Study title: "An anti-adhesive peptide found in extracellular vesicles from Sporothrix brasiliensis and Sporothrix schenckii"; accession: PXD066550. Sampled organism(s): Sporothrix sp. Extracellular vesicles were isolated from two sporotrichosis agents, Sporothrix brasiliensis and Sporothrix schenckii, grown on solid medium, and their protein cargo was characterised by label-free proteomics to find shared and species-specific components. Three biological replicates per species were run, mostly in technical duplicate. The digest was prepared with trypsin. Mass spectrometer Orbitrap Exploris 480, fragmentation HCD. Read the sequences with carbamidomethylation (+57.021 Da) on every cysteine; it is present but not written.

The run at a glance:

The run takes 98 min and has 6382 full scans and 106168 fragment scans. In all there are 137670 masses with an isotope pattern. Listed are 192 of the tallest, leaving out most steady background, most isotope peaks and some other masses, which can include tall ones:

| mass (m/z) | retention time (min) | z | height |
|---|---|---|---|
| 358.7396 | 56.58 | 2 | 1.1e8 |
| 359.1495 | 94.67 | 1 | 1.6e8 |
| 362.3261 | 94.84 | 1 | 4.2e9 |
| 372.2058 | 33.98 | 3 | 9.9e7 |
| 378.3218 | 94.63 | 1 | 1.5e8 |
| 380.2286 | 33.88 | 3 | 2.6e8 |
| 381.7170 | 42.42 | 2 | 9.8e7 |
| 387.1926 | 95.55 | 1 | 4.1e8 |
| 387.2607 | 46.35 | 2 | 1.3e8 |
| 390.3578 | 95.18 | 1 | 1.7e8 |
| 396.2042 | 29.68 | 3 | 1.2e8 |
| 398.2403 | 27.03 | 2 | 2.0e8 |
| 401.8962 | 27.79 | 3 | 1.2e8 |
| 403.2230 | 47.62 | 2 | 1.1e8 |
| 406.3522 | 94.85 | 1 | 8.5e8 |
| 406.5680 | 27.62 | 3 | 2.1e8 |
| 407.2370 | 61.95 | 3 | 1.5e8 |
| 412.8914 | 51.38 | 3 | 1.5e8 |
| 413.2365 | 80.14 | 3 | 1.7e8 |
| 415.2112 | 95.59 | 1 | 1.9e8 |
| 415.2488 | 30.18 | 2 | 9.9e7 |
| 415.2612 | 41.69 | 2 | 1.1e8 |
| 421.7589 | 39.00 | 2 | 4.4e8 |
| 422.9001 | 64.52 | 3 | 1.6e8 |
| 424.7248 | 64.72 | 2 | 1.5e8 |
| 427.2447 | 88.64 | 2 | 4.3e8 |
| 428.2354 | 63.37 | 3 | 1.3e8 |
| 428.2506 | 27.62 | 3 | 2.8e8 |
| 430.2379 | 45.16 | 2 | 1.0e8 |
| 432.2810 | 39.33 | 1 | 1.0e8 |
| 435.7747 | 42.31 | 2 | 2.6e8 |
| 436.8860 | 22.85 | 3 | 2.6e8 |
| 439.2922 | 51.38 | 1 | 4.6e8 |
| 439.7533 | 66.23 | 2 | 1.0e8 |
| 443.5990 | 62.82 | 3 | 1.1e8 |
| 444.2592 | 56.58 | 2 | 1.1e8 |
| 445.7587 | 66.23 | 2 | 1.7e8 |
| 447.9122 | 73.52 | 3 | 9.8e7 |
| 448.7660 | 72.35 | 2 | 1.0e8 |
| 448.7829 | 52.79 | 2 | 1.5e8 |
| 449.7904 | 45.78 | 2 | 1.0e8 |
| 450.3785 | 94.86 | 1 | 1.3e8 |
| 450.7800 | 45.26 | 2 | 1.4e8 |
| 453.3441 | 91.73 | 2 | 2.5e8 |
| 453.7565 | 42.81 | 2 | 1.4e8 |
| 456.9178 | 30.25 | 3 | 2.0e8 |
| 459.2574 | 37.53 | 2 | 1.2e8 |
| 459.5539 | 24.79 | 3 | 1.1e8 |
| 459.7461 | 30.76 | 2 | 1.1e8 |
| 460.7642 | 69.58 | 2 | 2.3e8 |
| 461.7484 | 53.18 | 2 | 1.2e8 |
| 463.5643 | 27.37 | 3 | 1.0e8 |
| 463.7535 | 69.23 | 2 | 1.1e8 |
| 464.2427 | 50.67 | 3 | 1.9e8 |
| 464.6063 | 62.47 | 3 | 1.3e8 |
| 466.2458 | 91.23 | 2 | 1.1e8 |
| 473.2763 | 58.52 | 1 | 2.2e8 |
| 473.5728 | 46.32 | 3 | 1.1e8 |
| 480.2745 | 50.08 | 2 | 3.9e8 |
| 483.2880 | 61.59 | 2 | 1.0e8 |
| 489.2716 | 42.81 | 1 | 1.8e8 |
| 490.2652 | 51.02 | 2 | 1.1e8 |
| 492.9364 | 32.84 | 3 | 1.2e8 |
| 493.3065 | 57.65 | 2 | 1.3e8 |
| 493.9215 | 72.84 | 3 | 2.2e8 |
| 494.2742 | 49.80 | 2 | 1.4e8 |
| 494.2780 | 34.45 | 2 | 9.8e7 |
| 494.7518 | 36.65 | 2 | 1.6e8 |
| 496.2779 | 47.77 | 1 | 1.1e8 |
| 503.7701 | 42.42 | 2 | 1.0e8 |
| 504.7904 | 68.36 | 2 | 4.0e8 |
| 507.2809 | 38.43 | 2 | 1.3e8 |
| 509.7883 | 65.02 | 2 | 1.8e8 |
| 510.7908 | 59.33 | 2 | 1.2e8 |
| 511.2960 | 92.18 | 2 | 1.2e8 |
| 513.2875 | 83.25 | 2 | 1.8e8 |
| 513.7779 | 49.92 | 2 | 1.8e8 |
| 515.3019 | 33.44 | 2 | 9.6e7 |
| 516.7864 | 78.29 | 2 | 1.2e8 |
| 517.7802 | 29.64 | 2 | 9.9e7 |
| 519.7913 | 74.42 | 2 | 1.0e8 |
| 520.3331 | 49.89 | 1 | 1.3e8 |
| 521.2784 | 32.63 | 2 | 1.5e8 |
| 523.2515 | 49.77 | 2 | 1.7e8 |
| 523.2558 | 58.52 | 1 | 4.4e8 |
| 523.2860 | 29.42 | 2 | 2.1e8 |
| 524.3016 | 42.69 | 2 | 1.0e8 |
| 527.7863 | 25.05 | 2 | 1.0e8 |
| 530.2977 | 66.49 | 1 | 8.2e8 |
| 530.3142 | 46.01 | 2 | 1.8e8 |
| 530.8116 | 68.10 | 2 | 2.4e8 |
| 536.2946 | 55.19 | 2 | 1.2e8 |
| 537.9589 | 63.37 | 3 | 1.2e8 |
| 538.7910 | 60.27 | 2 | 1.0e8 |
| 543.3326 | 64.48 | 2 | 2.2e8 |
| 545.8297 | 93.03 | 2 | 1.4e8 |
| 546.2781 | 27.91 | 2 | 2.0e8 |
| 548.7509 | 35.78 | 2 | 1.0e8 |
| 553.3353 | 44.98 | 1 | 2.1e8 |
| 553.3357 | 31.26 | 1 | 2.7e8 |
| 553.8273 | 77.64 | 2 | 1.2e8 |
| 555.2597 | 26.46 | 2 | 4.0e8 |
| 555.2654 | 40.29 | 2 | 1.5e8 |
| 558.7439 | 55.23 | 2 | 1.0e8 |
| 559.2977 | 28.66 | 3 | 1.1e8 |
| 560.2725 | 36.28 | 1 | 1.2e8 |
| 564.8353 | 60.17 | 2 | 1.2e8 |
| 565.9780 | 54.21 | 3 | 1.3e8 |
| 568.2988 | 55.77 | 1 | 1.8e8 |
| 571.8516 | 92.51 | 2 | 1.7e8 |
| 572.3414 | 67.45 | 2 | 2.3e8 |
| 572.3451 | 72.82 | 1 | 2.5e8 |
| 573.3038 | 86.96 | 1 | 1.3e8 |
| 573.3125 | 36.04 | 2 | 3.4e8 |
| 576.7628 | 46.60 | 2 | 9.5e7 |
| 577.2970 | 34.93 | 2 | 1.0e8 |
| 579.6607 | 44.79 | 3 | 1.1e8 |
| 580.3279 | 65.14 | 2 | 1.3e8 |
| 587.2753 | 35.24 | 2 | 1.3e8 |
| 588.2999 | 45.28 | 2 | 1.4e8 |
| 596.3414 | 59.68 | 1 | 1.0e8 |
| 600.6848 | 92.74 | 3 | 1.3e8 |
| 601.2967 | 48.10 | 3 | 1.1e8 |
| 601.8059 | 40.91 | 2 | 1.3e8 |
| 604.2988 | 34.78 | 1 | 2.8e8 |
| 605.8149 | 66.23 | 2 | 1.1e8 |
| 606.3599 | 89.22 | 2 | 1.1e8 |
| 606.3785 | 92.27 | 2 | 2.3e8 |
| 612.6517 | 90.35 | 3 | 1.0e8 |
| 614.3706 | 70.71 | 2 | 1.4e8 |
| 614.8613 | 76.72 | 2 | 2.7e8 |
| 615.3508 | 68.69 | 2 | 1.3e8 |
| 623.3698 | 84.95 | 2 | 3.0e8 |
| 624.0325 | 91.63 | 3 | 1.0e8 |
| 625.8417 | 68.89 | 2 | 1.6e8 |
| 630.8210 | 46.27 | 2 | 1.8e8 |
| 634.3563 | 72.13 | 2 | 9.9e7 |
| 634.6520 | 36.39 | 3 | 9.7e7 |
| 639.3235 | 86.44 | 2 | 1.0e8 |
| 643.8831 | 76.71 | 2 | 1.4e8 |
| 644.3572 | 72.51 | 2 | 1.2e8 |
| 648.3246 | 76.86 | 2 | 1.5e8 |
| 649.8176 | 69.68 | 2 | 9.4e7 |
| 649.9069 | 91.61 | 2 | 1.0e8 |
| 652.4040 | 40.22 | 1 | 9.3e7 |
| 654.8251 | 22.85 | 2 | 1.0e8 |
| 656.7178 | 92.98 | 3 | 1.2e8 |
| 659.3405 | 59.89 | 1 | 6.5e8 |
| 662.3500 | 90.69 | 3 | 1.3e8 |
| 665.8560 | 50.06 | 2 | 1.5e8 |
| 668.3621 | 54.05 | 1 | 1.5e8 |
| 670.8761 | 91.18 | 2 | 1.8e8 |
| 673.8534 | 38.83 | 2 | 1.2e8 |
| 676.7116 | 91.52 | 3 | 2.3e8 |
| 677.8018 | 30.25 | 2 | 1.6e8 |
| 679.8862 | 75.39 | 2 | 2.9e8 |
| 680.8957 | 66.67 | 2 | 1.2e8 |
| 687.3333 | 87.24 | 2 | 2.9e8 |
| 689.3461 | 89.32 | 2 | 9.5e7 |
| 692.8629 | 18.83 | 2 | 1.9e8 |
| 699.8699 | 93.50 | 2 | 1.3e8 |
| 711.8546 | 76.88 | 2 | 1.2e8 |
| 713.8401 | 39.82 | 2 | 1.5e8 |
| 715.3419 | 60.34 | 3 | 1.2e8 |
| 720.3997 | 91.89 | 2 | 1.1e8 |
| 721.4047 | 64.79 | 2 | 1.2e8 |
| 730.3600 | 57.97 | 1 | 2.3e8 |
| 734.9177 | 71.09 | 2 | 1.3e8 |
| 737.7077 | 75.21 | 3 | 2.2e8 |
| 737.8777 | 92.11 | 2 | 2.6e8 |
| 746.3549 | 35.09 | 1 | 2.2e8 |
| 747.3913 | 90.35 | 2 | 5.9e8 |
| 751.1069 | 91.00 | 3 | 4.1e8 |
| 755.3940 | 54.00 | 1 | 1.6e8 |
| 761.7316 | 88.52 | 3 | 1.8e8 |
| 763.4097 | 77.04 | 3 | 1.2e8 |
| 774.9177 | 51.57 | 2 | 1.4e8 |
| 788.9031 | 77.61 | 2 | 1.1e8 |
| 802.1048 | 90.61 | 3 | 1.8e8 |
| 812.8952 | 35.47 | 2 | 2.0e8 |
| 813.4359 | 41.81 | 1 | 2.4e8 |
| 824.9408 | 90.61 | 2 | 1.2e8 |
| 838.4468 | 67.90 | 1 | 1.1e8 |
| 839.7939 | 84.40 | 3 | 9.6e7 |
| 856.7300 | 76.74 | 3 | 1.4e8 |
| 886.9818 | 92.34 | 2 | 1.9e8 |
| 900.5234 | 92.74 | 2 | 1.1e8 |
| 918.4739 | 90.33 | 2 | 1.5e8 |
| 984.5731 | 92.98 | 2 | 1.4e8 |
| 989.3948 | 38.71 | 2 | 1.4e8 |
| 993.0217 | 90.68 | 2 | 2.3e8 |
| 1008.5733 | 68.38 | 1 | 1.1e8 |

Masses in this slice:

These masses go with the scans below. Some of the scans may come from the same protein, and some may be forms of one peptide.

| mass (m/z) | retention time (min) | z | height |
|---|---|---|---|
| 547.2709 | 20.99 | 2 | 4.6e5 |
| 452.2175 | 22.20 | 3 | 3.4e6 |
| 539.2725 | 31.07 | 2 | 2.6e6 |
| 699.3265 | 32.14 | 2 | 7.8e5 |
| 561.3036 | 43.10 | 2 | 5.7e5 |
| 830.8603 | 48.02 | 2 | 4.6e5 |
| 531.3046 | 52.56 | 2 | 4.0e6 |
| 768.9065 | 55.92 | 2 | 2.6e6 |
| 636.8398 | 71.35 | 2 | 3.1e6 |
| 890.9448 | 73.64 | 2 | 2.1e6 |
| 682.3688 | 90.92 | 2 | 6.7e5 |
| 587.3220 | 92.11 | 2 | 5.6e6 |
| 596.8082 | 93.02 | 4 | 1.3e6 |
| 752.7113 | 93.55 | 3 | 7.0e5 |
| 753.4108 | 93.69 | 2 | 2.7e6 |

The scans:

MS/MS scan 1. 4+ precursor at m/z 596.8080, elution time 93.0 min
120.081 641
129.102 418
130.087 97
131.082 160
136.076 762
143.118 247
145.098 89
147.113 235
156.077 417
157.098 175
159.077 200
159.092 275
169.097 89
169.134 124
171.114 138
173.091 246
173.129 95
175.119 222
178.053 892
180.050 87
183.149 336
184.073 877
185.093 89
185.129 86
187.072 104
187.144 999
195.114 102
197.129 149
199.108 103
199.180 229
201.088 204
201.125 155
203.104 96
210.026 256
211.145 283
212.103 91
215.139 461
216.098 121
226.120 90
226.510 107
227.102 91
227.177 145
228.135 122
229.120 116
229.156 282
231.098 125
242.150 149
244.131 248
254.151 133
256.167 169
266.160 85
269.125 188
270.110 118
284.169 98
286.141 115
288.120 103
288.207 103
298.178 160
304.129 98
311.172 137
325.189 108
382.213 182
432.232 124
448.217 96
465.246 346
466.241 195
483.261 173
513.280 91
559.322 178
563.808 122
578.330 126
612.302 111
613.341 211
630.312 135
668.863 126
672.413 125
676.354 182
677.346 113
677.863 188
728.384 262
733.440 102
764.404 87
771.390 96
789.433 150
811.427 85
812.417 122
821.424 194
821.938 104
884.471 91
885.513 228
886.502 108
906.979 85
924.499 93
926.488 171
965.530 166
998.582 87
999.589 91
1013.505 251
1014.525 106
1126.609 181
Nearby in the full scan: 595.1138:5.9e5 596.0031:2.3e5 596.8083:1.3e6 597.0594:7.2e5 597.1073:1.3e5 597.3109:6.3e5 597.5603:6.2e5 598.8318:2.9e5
Rank 1: TLAESAGLDATEVLSHLYASAHK (99%)
What each peak is:
a2: 187.144
imm. Y: 136.076
b2: 215.139
y1-H2O: 129.102
y13++: 728.384
y9: 1013.505
y1: 147.113
y11++: 613.341
y15++: 821.424
y12++: 677.863
y6: 676.354
y10: 1126.609
y8: 926.488
y7: 789.433
b2-H2O: 197.129
int(AGL): 242.150
b7: 630.312
y12-H2O++: 668.863
y15-H2O++: 812.417
y10++: 563.808
int(SAG): 216.098
int(AES-H2O): 270.110
int(GLD): 286.141
b7-H2O: 612.302
int(AES): 288.120
y2: 284.169
y1-NH3: 130.087
y5: 513.280
y6+++: 226.120
y2-H2O: 266.160

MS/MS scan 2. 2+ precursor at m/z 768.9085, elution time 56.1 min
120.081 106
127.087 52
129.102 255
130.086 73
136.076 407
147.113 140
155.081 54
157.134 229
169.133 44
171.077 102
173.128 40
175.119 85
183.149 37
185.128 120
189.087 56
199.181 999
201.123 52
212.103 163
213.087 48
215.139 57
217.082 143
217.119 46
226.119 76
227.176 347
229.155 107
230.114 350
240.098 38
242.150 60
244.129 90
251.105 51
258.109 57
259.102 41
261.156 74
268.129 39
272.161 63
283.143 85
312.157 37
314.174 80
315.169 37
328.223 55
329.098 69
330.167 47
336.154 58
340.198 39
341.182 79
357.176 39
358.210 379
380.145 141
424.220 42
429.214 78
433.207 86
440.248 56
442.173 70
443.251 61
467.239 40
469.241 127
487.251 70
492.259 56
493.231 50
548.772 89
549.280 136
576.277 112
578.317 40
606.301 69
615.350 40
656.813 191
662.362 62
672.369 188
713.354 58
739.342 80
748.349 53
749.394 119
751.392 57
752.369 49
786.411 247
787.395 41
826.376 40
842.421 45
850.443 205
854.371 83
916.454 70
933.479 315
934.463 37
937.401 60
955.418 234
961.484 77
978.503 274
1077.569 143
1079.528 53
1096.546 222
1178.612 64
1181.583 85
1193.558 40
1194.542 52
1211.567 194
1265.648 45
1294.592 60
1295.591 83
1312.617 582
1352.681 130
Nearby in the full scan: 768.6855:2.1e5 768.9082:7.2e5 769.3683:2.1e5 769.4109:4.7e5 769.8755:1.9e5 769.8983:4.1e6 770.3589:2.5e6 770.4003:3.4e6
Rank 1: AISSTVQTSLGPYGR (99%)
What each peak is:
imm. Y: 136.076
y9: 978.503
a2: 157.134
y8: 850.443
y10: 1077.569
y5: 549.280
y13: 1352.681
b2: 185.128
y7: 749.394
y1: 175.119
b4-H2O: 341.182
y11: 1178.612
b3: 272.161
y6: 662.362
y4: 492.259
y12: 1265.648
Probably co-isolated: LITDYFNGKEPNK, 2+, precursor 769.90. Ions: y1 147.113, b2 227.176, y2 261.156, b3 328.223, y3 358.210, b4 443.251, y4 487.251, y5 615.350, y6 672.369, y7 786.411, y8 933.479, y9 1096.546, b10 1181.583, y10 1211.567, y11 1312.617

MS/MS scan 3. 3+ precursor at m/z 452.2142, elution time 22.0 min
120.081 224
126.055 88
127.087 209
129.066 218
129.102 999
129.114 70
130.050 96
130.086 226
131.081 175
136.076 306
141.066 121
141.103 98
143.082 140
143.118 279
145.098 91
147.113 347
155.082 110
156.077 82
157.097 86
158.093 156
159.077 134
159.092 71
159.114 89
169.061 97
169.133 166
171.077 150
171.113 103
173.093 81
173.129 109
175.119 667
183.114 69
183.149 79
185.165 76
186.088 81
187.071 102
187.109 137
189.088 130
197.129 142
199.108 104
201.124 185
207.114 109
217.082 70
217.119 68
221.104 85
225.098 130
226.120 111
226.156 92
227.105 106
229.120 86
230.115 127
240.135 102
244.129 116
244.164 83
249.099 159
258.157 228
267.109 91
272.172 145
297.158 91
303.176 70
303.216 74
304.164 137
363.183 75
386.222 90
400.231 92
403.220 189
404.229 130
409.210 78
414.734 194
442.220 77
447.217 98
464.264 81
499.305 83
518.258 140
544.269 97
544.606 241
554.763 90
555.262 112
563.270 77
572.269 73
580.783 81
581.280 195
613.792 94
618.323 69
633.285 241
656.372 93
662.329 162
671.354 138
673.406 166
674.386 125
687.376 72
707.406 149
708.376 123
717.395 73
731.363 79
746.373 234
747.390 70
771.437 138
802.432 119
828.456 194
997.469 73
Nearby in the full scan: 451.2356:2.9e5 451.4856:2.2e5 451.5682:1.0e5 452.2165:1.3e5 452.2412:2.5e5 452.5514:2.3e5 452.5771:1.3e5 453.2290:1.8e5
Rank 1: GATQNHLDDVER (90%)
What each peak is:
y1: 175.119
y5: 633.285
y6: 746.373
b2: 129.066
y1-NH3: 158.093
y4: 518.258
y2: 304.164
b3: 230.115
y10++: 613.792
y7++: 442.220
y9++: 563.270
y8: 997.469
imm. R: 129.114

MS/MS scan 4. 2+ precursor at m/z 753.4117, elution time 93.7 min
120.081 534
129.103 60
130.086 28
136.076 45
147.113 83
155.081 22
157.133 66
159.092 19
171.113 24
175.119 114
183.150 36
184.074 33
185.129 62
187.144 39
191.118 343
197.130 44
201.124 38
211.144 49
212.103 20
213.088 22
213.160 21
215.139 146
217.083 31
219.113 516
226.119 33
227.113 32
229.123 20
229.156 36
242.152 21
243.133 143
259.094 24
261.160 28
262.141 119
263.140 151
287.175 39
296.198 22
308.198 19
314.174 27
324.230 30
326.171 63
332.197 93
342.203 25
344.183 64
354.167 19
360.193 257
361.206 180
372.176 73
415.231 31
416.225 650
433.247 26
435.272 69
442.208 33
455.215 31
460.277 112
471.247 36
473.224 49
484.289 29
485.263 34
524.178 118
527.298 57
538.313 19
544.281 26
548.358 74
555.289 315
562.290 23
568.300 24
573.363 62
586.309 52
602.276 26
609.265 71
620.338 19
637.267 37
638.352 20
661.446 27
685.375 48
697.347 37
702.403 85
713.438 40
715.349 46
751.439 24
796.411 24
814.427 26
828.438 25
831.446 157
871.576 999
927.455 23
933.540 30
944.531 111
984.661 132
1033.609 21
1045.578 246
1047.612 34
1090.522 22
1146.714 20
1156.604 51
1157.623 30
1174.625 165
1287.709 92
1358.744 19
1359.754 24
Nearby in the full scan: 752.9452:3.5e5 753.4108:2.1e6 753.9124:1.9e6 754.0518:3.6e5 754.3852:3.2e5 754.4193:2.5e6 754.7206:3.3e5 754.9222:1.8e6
Rank 1: FALETLEELVVDK (99%)
What each peak is:
y7++: 416.225
imm. F: 120.081
b2: 219.113
a2: 191.118
y9: 1045.578
y3: 361.206
y10: 1174.625
y7: 831.446
int(TL): 215.139
int(LE): 243.133
y2: 262.141
y4: 460.277
y8: 944.531
b3: 332.197
y11: 1287.709
y6: 702.403
y1: 147.113
int(LEE): 372.176
int(AL-CO): 157.133
y3-NH3: 344.183
int(AL): 185.129
y5: 573.363
y1-H2O: 129.103
y10-H2O: 1156.604
int(ETLE): 473.224
y6-NH3: 685.375
int(TL-H2O): 197.130
int(TL-CO): 187.144
int(EELV): 471.247
int(LEEL): 485.263
y1-NH3: 130.086
int(ALE): 314.174
b5-H2O: 544.281
y7-NH3: 814.427
int(ELV): 342.203
int(EE): 259.094
y12 isotope: 1359.754
b5: 562.290
int(LV): 213.160
y12: 1358.744
int(LEE-H2O): 354.167

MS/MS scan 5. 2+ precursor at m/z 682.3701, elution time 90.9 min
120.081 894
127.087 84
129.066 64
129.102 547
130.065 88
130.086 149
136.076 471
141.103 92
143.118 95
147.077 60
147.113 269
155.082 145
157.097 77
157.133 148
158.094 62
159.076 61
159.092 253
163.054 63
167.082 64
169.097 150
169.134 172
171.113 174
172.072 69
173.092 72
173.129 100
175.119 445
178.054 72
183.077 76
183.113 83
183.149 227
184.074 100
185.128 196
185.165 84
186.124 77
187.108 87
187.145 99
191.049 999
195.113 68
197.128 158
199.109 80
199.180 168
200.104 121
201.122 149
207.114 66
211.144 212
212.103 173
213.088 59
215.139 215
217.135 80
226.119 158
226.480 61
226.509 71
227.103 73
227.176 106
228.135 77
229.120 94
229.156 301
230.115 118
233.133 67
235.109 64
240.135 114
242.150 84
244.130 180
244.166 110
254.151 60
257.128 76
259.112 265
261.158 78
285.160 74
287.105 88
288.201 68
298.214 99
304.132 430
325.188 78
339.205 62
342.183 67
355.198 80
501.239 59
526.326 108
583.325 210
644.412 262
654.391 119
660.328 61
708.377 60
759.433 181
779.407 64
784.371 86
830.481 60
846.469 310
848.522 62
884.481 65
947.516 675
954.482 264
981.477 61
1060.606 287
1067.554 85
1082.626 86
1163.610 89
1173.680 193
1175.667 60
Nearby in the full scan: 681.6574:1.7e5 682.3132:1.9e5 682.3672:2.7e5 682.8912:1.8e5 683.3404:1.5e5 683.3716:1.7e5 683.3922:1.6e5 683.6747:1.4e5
Rank 1: [+43.0058]-M[+15.9949]ILTSDAATILR (90%)
What each peak is:
b1: 191.049
y9: 947.516
y1: 175.119
b2: 304.132
y8: 846.469
y10: 1060.606
y6: 644.412
y11: 1173.680
y7: 759.433
int(AAT): 244.130
int(AAT-H2O): 226.119
b2-CH4SO: 240.135
y2: 288.201
a1: 163.054
y1-NH3: 158.094

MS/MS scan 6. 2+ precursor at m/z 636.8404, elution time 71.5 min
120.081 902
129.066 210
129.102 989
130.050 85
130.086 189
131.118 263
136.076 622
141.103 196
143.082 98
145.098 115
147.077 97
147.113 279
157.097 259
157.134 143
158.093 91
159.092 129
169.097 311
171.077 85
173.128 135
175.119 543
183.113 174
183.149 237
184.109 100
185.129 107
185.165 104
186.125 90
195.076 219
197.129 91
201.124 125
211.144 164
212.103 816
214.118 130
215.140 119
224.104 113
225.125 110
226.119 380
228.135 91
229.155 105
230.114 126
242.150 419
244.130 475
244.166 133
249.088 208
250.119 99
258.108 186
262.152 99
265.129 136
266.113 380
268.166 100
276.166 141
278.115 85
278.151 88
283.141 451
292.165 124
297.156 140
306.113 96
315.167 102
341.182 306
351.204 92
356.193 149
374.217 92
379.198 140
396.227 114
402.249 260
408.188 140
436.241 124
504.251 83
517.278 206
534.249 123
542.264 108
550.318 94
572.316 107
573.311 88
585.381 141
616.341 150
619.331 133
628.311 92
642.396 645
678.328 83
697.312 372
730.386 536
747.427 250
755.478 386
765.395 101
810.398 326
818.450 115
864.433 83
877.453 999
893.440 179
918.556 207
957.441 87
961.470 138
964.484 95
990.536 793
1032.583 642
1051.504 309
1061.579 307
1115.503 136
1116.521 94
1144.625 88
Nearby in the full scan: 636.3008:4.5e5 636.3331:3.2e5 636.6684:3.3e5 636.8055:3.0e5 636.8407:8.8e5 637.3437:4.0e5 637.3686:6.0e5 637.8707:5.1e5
Rank 1: NPALFNVDNIR (99%)
What each peak is:
y7: 877.453
imm. F: 120.081
b2: 212.103
y8: 990.536
y1: 175.119
y6: 730.386
b3: 283.141
b3-NH3: 266.113
y9: 1061.579
y3: 402.249
b2-NH3: 195.076
y4: 517.278
y5: 616.341
b4-NH3: 379.198
b3-H2O: 265.129
b4: 396.227
a2: 184.109
y1-NH3: 158.093

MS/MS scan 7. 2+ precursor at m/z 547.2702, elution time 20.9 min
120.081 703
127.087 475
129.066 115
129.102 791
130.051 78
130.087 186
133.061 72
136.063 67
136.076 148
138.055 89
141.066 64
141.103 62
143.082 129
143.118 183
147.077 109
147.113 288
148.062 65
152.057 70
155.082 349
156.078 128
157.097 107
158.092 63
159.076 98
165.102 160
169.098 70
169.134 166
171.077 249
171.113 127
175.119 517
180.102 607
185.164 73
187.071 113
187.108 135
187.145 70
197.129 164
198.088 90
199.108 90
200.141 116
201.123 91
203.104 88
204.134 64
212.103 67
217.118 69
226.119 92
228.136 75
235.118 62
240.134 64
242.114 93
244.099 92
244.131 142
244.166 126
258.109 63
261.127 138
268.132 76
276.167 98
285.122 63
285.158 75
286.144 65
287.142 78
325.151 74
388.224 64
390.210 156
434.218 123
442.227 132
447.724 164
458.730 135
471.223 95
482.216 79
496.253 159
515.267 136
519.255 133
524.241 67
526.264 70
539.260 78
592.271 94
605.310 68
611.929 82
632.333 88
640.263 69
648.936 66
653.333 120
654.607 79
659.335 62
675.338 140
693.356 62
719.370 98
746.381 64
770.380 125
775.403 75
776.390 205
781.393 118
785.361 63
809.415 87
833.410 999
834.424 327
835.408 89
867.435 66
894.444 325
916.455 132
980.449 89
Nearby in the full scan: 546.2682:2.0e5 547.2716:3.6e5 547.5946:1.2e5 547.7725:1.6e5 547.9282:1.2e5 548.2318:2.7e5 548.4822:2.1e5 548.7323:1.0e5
Rank 1: IM[+15.9949]GGSLEQSR (99%)
What each peak is:
y8: 833.410
y1: 175.119
y7: 776.390
b2-CH4SO: 197.129
y3: 390.210
b2: 261.127
p-CH4SO++: 515.267
y4: 519.255
y9-CH4SO: 916.455
y6: 719.370
y9: 980.449
y5: 632.333
y9-NH3++: 482.216
y1-NH3: 158.092

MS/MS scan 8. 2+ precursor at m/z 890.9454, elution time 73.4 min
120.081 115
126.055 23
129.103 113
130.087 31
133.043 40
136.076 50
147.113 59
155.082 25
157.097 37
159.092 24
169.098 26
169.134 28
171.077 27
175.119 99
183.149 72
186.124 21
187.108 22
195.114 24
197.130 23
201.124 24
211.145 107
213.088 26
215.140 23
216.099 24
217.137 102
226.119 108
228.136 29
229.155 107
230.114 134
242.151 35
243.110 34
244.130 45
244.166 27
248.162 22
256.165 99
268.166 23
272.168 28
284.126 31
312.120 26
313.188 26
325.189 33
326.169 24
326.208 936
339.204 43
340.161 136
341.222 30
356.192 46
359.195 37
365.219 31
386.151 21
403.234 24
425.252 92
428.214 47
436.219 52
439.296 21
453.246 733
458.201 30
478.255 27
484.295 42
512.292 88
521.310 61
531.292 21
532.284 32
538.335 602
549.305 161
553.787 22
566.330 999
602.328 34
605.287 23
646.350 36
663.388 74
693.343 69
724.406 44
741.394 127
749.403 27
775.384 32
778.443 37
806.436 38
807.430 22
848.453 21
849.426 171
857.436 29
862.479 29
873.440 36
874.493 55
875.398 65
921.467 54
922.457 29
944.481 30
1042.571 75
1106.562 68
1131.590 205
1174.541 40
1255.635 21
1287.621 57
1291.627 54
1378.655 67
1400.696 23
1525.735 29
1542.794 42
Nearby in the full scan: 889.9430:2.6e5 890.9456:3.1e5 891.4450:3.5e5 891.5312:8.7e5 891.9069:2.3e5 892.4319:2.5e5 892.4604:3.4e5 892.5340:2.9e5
Rank 1: VGVFSCPIDISQTETK (90%)
What each peak is:
y10: 1131.590
imm. F: 120.081
a2: 129.103
b3: 256.165
y6: 693.343
y12: 1378.655
y1: 147.113
y8: 921.467
y11: 1291.627
imm. C(cam): 133.043
y7: 806.436
b2: 157.097
y3-H2O: 359.195
y1-NH3: 130.087
y13: 1525.735
y4: 478.255
b4: 403.234
y2: 248.162

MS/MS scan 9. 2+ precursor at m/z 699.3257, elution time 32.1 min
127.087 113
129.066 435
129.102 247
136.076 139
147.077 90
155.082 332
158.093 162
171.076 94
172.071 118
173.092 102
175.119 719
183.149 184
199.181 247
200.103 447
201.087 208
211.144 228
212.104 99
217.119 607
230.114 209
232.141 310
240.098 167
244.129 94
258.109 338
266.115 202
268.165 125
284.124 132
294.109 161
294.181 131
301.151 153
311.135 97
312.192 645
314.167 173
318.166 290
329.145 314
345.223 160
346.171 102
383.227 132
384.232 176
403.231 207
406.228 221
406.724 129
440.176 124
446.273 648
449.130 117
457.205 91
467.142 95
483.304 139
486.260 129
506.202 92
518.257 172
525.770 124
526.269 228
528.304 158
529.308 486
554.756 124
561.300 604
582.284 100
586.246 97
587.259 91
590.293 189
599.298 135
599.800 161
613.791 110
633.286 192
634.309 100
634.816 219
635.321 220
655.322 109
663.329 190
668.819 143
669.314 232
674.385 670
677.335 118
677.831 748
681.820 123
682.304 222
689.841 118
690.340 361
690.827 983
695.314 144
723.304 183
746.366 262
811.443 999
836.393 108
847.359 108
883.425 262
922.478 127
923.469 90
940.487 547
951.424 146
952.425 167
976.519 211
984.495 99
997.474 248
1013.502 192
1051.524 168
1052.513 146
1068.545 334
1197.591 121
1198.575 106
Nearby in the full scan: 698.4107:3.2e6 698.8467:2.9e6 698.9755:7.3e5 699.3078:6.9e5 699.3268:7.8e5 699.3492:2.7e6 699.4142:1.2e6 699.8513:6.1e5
Rank 1: no peptide assigned

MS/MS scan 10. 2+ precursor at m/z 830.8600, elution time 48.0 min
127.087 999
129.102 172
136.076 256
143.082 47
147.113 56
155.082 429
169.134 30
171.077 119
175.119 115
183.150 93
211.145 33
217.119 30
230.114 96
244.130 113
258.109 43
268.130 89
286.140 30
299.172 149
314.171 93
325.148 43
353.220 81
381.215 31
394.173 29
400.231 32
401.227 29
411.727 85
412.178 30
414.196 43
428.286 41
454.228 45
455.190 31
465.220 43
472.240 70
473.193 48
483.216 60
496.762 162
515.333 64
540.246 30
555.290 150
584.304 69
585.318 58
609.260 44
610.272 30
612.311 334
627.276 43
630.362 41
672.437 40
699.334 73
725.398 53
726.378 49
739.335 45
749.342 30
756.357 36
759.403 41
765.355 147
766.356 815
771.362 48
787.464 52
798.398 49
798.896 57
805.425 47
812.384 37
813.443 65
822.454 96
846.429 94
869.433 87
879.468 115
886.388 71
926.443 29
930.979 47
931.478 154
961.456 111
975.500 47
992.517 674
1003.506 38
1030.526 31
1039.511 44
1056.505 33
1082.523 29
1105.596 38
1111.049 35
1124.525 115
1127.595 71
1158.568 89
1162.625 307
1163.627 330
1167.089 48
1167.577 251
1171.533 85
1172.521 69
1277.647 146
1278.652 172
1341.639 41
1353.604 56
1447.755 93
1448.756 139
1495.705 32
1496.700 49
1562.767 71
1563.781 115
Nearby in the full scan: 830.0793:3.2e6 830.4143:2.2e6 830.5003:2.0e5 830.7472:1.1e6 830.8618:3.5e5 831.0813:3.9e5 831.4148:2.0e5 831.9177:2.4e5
Rank 1: SGYN[+0.9840]NYDSEDGAVLR (45%) / SGYNN[+0.9840]YDSEDGAVLR (25%)
What each peak is for the first candidate:
imm. Y: 136.076
y1: 175.119
y10: 1124.525
y9: 961.456
y8: 846.429
y5: 515.333
y12: 1353.604
y6: 630.362
y7: 759.403

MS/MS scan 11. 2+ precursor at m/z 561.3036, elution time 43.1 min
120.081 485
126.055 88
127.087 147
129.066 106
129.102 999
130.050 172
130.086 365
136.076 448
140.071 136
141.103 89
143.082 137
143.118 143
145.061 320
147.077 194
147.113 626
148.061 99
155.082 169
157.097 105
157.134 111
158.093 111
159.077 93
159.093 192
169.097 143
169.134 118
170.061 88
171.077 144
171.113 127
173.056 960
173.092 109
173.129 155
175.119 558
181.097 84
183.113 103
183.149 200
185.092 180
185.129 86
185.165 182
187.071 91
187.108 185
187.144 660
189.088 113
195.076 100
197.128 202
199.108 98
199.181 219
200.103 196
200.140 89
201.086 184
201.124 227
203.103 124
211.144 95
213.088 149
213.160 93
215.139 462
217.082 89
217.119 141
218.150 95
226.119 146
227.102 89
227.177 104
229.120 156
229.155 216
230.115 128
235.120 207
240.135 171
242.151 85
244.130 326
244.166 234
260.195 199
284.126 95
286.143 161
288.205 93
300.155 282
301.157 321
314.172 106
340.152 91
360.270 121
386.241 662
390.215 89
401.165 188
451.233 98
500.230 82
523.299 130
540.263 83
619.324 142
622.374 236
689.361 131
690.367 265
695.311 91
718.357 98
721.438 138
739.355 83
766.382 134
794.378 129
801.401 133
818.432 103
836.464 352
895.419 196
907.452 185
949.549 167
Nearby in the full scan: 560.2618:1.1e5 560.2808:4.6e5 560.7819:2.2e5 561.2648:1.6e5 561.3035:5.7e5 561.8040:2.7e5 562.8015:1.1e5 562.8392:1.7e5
Rank 1: [+43.0058]-ELDVVHPAAK (90%)
What each peak is:
y1-H2O: 129.102
b1: 173.056
y4: 386.241
y1: 147.113
y1-NH3: 130.086
y8: 836.464
a1: 145.061
y6: 622.374
y2-NH3: 201.124
b3: 401.165
int(PAA): 240.135
y9: 949.549
b2: 286.143
y7: 721.438
y5: 523.299
int(DVV): 314.172
int(DVVH): 451.233
b6-H2O: 718.357
y2: 218.150
y2-H2O: 200.140

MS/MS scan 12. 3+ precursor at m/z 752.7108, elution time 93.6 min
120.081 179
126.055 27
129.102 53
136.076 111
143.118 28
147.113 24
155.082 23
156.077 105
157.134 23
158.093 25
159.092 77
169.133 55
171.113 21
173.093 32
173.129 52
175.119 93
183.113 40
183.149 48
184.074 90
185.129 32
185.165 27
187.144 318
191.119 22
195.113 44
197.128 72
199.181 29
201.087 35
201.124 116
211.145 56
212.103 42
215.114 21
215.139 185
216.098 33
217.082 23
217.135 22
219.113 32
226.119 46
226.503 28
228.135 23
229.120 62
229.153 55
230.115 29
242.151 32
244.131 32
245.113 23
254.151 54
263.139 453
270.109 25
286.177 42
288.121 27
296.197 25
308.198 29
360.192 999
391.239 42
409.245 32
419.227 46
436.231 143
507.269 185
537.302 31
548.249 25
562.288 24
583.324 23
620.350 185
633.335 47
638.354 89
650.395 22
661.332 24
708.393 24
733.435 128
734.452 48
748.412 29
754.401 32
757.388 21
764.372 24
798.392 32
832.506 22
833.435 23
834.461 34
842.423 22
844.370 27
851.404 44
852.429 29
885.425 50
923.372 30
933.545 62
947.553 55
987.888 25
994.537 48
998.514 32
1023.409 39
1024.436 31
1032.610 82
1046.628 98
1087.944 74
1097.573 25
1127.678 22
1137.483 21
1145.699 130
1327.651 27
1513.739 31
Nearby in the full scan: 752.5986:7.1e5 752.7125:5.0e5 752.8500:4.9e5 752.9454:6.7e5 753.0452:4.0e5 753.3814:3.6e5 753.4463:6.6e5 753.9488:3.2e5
Compared with scan 1, this peptide measures about 128.09 Da lighter. Shared peaks include that scan's b2. Moved by the same mass: that scan's y2 to 156.077 (y1 here), y6 to 548.249 (y5 here), y7 to 661.332 (y6 here), y8 to 798.392 (y7 here), y9 to 885.425 (y8 here).
Rank 1: TLAESAGLDATEVLSHLYASAH (99%)
What each peak is:
a2: 187.144
b2: 215.139
imm. Y: 136.076
y1: 156.077
b2-H2O: 197.128
y8: 885.425
b3: 286.177
y7: 798.392
y9: 998.514
y14: 1513.739
y12: 1327.651
y10: 1097.573
y5: 548.249
y6: 661.332
y16++: 842.423

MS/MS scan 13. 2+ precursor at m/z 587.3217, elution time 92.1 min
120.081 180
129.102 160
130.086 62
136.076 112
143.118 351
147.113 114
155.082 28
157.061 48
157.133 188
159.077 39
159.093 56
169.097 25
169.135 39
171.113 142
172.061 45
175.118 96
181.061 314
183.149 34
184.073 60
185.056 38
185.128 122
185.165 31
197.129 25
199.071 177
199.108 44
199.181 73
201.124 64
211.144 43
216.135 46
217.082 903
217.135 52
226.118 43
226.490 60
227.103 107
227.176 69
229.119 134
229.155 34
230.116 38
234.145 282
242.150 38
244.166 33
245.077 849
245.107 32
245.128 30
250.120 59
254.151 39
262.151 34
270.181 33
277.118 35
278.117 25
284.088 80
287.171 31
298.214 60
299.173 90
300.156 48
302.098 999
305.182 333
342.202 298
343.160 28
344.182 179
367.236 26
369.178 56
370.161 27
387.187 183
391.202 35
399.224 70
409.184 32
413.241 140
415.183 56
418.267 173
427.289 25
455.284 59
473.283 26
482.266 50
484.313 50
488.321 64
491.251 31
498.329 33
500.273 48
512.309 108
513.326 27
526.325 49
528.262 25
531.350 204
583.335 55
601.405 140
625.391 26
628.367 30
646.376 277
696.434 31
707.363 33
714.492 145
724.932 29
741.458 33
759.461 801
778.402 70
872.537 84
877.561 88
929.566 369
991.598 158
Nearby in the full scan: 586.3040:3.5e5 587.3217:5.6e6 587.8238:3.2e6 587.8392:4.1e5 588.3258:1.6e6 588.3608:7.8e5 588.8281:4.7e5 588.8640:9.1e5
Rank 1: DEGILDLLASK (99%)
What each peak is:
b3: 302.098
a2: 217.082
b2: 245.077
y7: 759.461
y9: 929.566
int(GI-CO): 143.118
y3: 305.182
int(ILD): 342.202
y2: 234.145
y6: 646.376
y5: 531.350
int(LA-CO): 157.133
a4: 387.187
y4: 418.267
y1-H2O: 129.102
int(GI): 171.113
int(EGIL): 413.241
int(LD): 229.119
int(LA): 185.128
y1: 147.113
y8: 872.537
b3-H2O: 284.088
int(IL-CO): 199.181
int(GILD): 399.224
int(IL): 227.176
int(LD-CO): 201.124
y1-NH3: 130.086
int(LLA): 298.214
int(ILDL): 455.284
b4: 415.183
int(EGI): 300.156
a5: 500.273
y2-H2O: 216.135
int(AS): 159.077
y3-H2O: 287.171
y6-H2O: 628.367
b5: 528.262

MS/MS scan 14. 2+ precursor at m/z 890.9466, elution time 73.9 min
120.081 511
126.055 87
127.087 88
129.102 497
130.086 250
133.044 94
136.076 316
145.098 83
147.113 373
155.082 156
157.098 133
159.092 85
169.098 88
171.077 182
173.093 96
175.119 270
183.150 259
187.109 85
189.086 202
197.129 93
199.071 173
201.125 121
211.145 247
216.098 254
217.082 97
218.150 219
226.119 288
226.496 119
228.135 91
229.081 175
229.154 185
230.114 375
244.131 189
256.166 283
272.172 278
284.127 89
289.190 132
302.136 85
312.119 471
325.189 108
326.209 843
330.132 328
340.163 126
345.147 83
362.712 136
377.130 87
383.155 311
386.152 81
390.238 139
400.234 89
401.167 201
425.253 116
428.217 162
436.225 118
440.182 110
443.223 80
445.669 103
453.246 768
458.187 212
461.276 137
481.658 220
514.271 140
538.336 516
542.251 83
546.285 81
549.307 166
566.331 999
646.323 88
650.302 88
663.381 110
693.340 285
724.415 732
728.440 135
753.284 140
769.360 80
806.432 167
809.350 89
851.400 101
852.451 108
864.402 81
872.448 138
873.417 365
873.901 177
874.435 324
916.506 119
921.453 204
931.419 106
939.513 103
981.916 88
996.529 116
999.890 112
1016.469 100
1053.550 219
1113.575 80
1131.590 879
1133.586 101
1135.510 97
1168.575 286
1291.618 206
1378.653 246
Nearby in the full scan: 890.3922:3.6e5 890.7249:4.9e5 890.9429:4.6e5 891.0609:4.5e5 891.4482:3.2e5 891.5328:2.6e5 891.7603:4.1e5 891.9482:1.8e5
The same precursor as scan 8. The peaks in common include scan 8's b3, y1, y6, y7, y8, y10, y11 and y12.
Rank 1: VGVFSCPIDISQTETK (99%)
What each peak is:
y10: 1131.590
imm. F: 120.081
a2: 129.102
y1: 147.113
y6: 693.340
b3: 256.166
y1-NH3: 130.086
y12: 1378.653
y11: 1291.618
y8: 921.453
y7: 806.432
b2: 157.098
imm. C(cam): 133.044
b6: 650.302
y11++: 646.323
y10-H2O: 1113.575

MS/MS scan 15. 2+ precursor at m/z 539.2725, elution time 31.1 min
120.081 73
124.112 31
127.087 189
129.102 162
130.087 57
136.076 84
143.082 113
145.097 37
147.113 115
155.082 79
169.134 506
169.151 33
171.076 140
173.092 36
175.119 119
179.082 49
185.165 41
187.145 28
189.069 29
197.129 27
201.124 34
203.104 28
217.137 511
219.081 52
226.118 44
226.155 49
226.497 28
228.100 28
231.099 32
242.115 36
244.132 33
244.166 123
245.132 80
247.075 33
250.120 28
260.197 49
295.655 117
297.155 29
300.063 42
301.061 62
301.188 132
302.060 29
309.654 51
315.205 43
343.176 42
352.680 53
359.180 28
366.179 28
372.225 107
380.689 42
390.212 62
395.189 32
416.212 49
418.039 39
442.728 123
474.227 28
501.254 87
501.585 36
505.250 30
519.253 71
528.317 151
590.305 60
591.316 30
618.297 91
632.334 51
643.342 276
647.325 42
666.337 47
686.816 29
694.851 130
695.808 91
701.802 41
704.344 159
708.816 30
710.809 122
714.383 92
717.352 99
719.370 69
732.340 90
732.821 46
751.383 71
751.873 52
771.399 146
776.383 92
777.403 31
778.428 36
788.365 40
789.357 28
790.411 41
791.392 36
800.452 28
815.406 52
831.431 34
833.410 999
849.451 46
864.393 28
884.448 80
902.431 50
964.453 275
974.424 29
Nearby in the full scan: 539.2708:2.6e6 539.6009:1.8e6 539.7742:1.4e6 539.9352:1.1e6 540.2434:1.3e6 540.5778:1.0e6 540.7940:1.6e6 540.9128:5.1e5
Compared with scan 7, the neutral mass is about 16.00 Da lighter. Shared peaks include that scan's y1, y3, y4, y5, y6, y7 and y8. Shifted by that mass: that scan's b2 to 245.132, y9 to 964.453.
Rank 1: IMGGSLEQSR (99%)
What each peak is:
y8: 833.410
a2: 217.137
y9: 964.453
y1: 175.119
y7: 776.383
b2: 245.132
y4: 519.253
y6: 719.370
y3: 390.212
y8-H2O: 815.406
y5: 632.334

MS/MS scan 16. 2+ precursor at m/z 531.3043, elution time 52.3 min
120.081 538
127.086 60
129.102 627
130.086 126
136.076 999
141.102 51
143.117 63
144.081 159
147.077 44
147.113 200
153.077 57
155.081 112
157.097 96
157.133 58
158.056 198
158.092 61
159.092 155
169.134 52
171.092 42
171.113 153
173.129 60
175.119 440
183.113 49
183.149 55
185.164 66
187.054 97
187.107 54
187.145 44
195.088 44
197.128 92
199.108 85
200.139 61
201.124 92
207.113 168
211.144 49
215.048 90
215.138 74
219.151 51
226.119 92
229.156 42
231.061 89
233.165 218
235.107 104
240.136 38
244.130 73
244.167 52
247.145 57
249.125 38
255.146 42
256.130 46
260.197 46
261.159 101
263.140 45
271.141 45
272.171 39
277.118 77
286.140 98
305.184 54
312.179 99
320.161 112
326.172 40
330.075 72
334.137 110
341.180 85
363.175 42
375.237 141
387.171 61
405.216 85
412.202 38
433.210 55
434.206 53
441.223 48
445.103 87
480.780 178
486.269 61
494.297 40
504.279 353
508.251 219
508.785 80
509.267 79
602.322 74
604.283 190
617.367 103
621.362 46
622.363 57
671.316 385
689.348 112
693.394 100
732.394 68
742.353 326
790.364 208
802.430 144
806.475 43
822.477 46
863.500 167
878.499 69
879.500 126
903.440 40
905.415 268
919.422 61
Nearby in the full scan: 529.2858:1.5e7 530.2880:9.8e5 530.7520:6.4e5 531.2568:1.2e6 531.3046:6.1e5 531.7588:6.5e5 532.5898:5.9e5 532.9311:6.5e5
Rank 1: TPGLAQYAIK (99%)
What each peak is:
imm. Y: 136.076
y1-H2O: 129.102
y1: 147.113
y9++: 480.780
y8: 863.500
a2: 171.113
y1-NH3: 130.086
y6: 693.394
b2: 199.108
y5: 622.363
y2: 260.197
b3: 256.130
y7: 806.475
y4: 494.297

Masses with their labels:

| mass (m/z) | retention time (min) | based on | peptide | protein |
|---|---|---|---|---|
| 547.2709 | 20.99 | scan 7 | IM[+15.9949]GGSLEQSR | CCT8 |
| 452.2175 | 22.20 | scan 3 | GATQNHLDDVER | CCT8 |
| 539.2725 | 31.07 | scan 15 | IMGGSLEQSR | CCT8 |
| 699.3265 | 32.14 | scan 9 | unlabelled | - |
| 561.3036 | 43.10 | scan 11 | [+43.0058]-ELDVVHPAAK | CCT8 |
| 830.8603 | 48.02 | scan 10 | SGYN[+0.9840]NYDSEDGAVLR (only a guess) | CCT8, if the peptide is right |
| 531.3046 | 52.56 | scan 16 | TPGLAQYAIK | CCT8 |
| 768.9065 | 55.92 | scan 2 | AISSTVQTSLGPYGR | CCT8 |
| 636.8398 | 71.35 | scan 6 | NPALFNVDNIR | CCT8 |
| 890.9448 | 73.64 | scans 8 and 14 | VGVFSCPIDISQTETK | CCT8 |
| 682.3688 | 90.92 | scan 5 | [+43.0058]-M[+15.9949]ILTSDAATILR | CCT8 |
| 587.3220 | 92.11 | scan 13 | DEGILDLLASK | CCT8 |
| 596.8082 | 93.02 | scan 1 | TLAESAGLDATEVLSHLYASAHK | CCT8 |
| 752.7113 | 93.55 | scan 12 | TLAESAGLDATEVLSHLYASAH | CCT8 |
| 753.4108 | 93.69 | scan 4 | FALETLEELVVDK | CCT8 |

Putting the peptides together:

- Scans 1, 2, 3, 4, 5, 6, 7, 8, 11, 12, 13, 14, 15 and 16: 12 peptides of T-complex protein 1 subunit theta (CCT8, A0ABP0BWP0, Sporothrix eucalyptigena). These scans cover residues 37-51, 62-83, 137-149, 193-203, 207-216, 239-254, 380-391, 431-440, 452-474 and 497-507 of its 548 residues. Scan 10 may belong here too.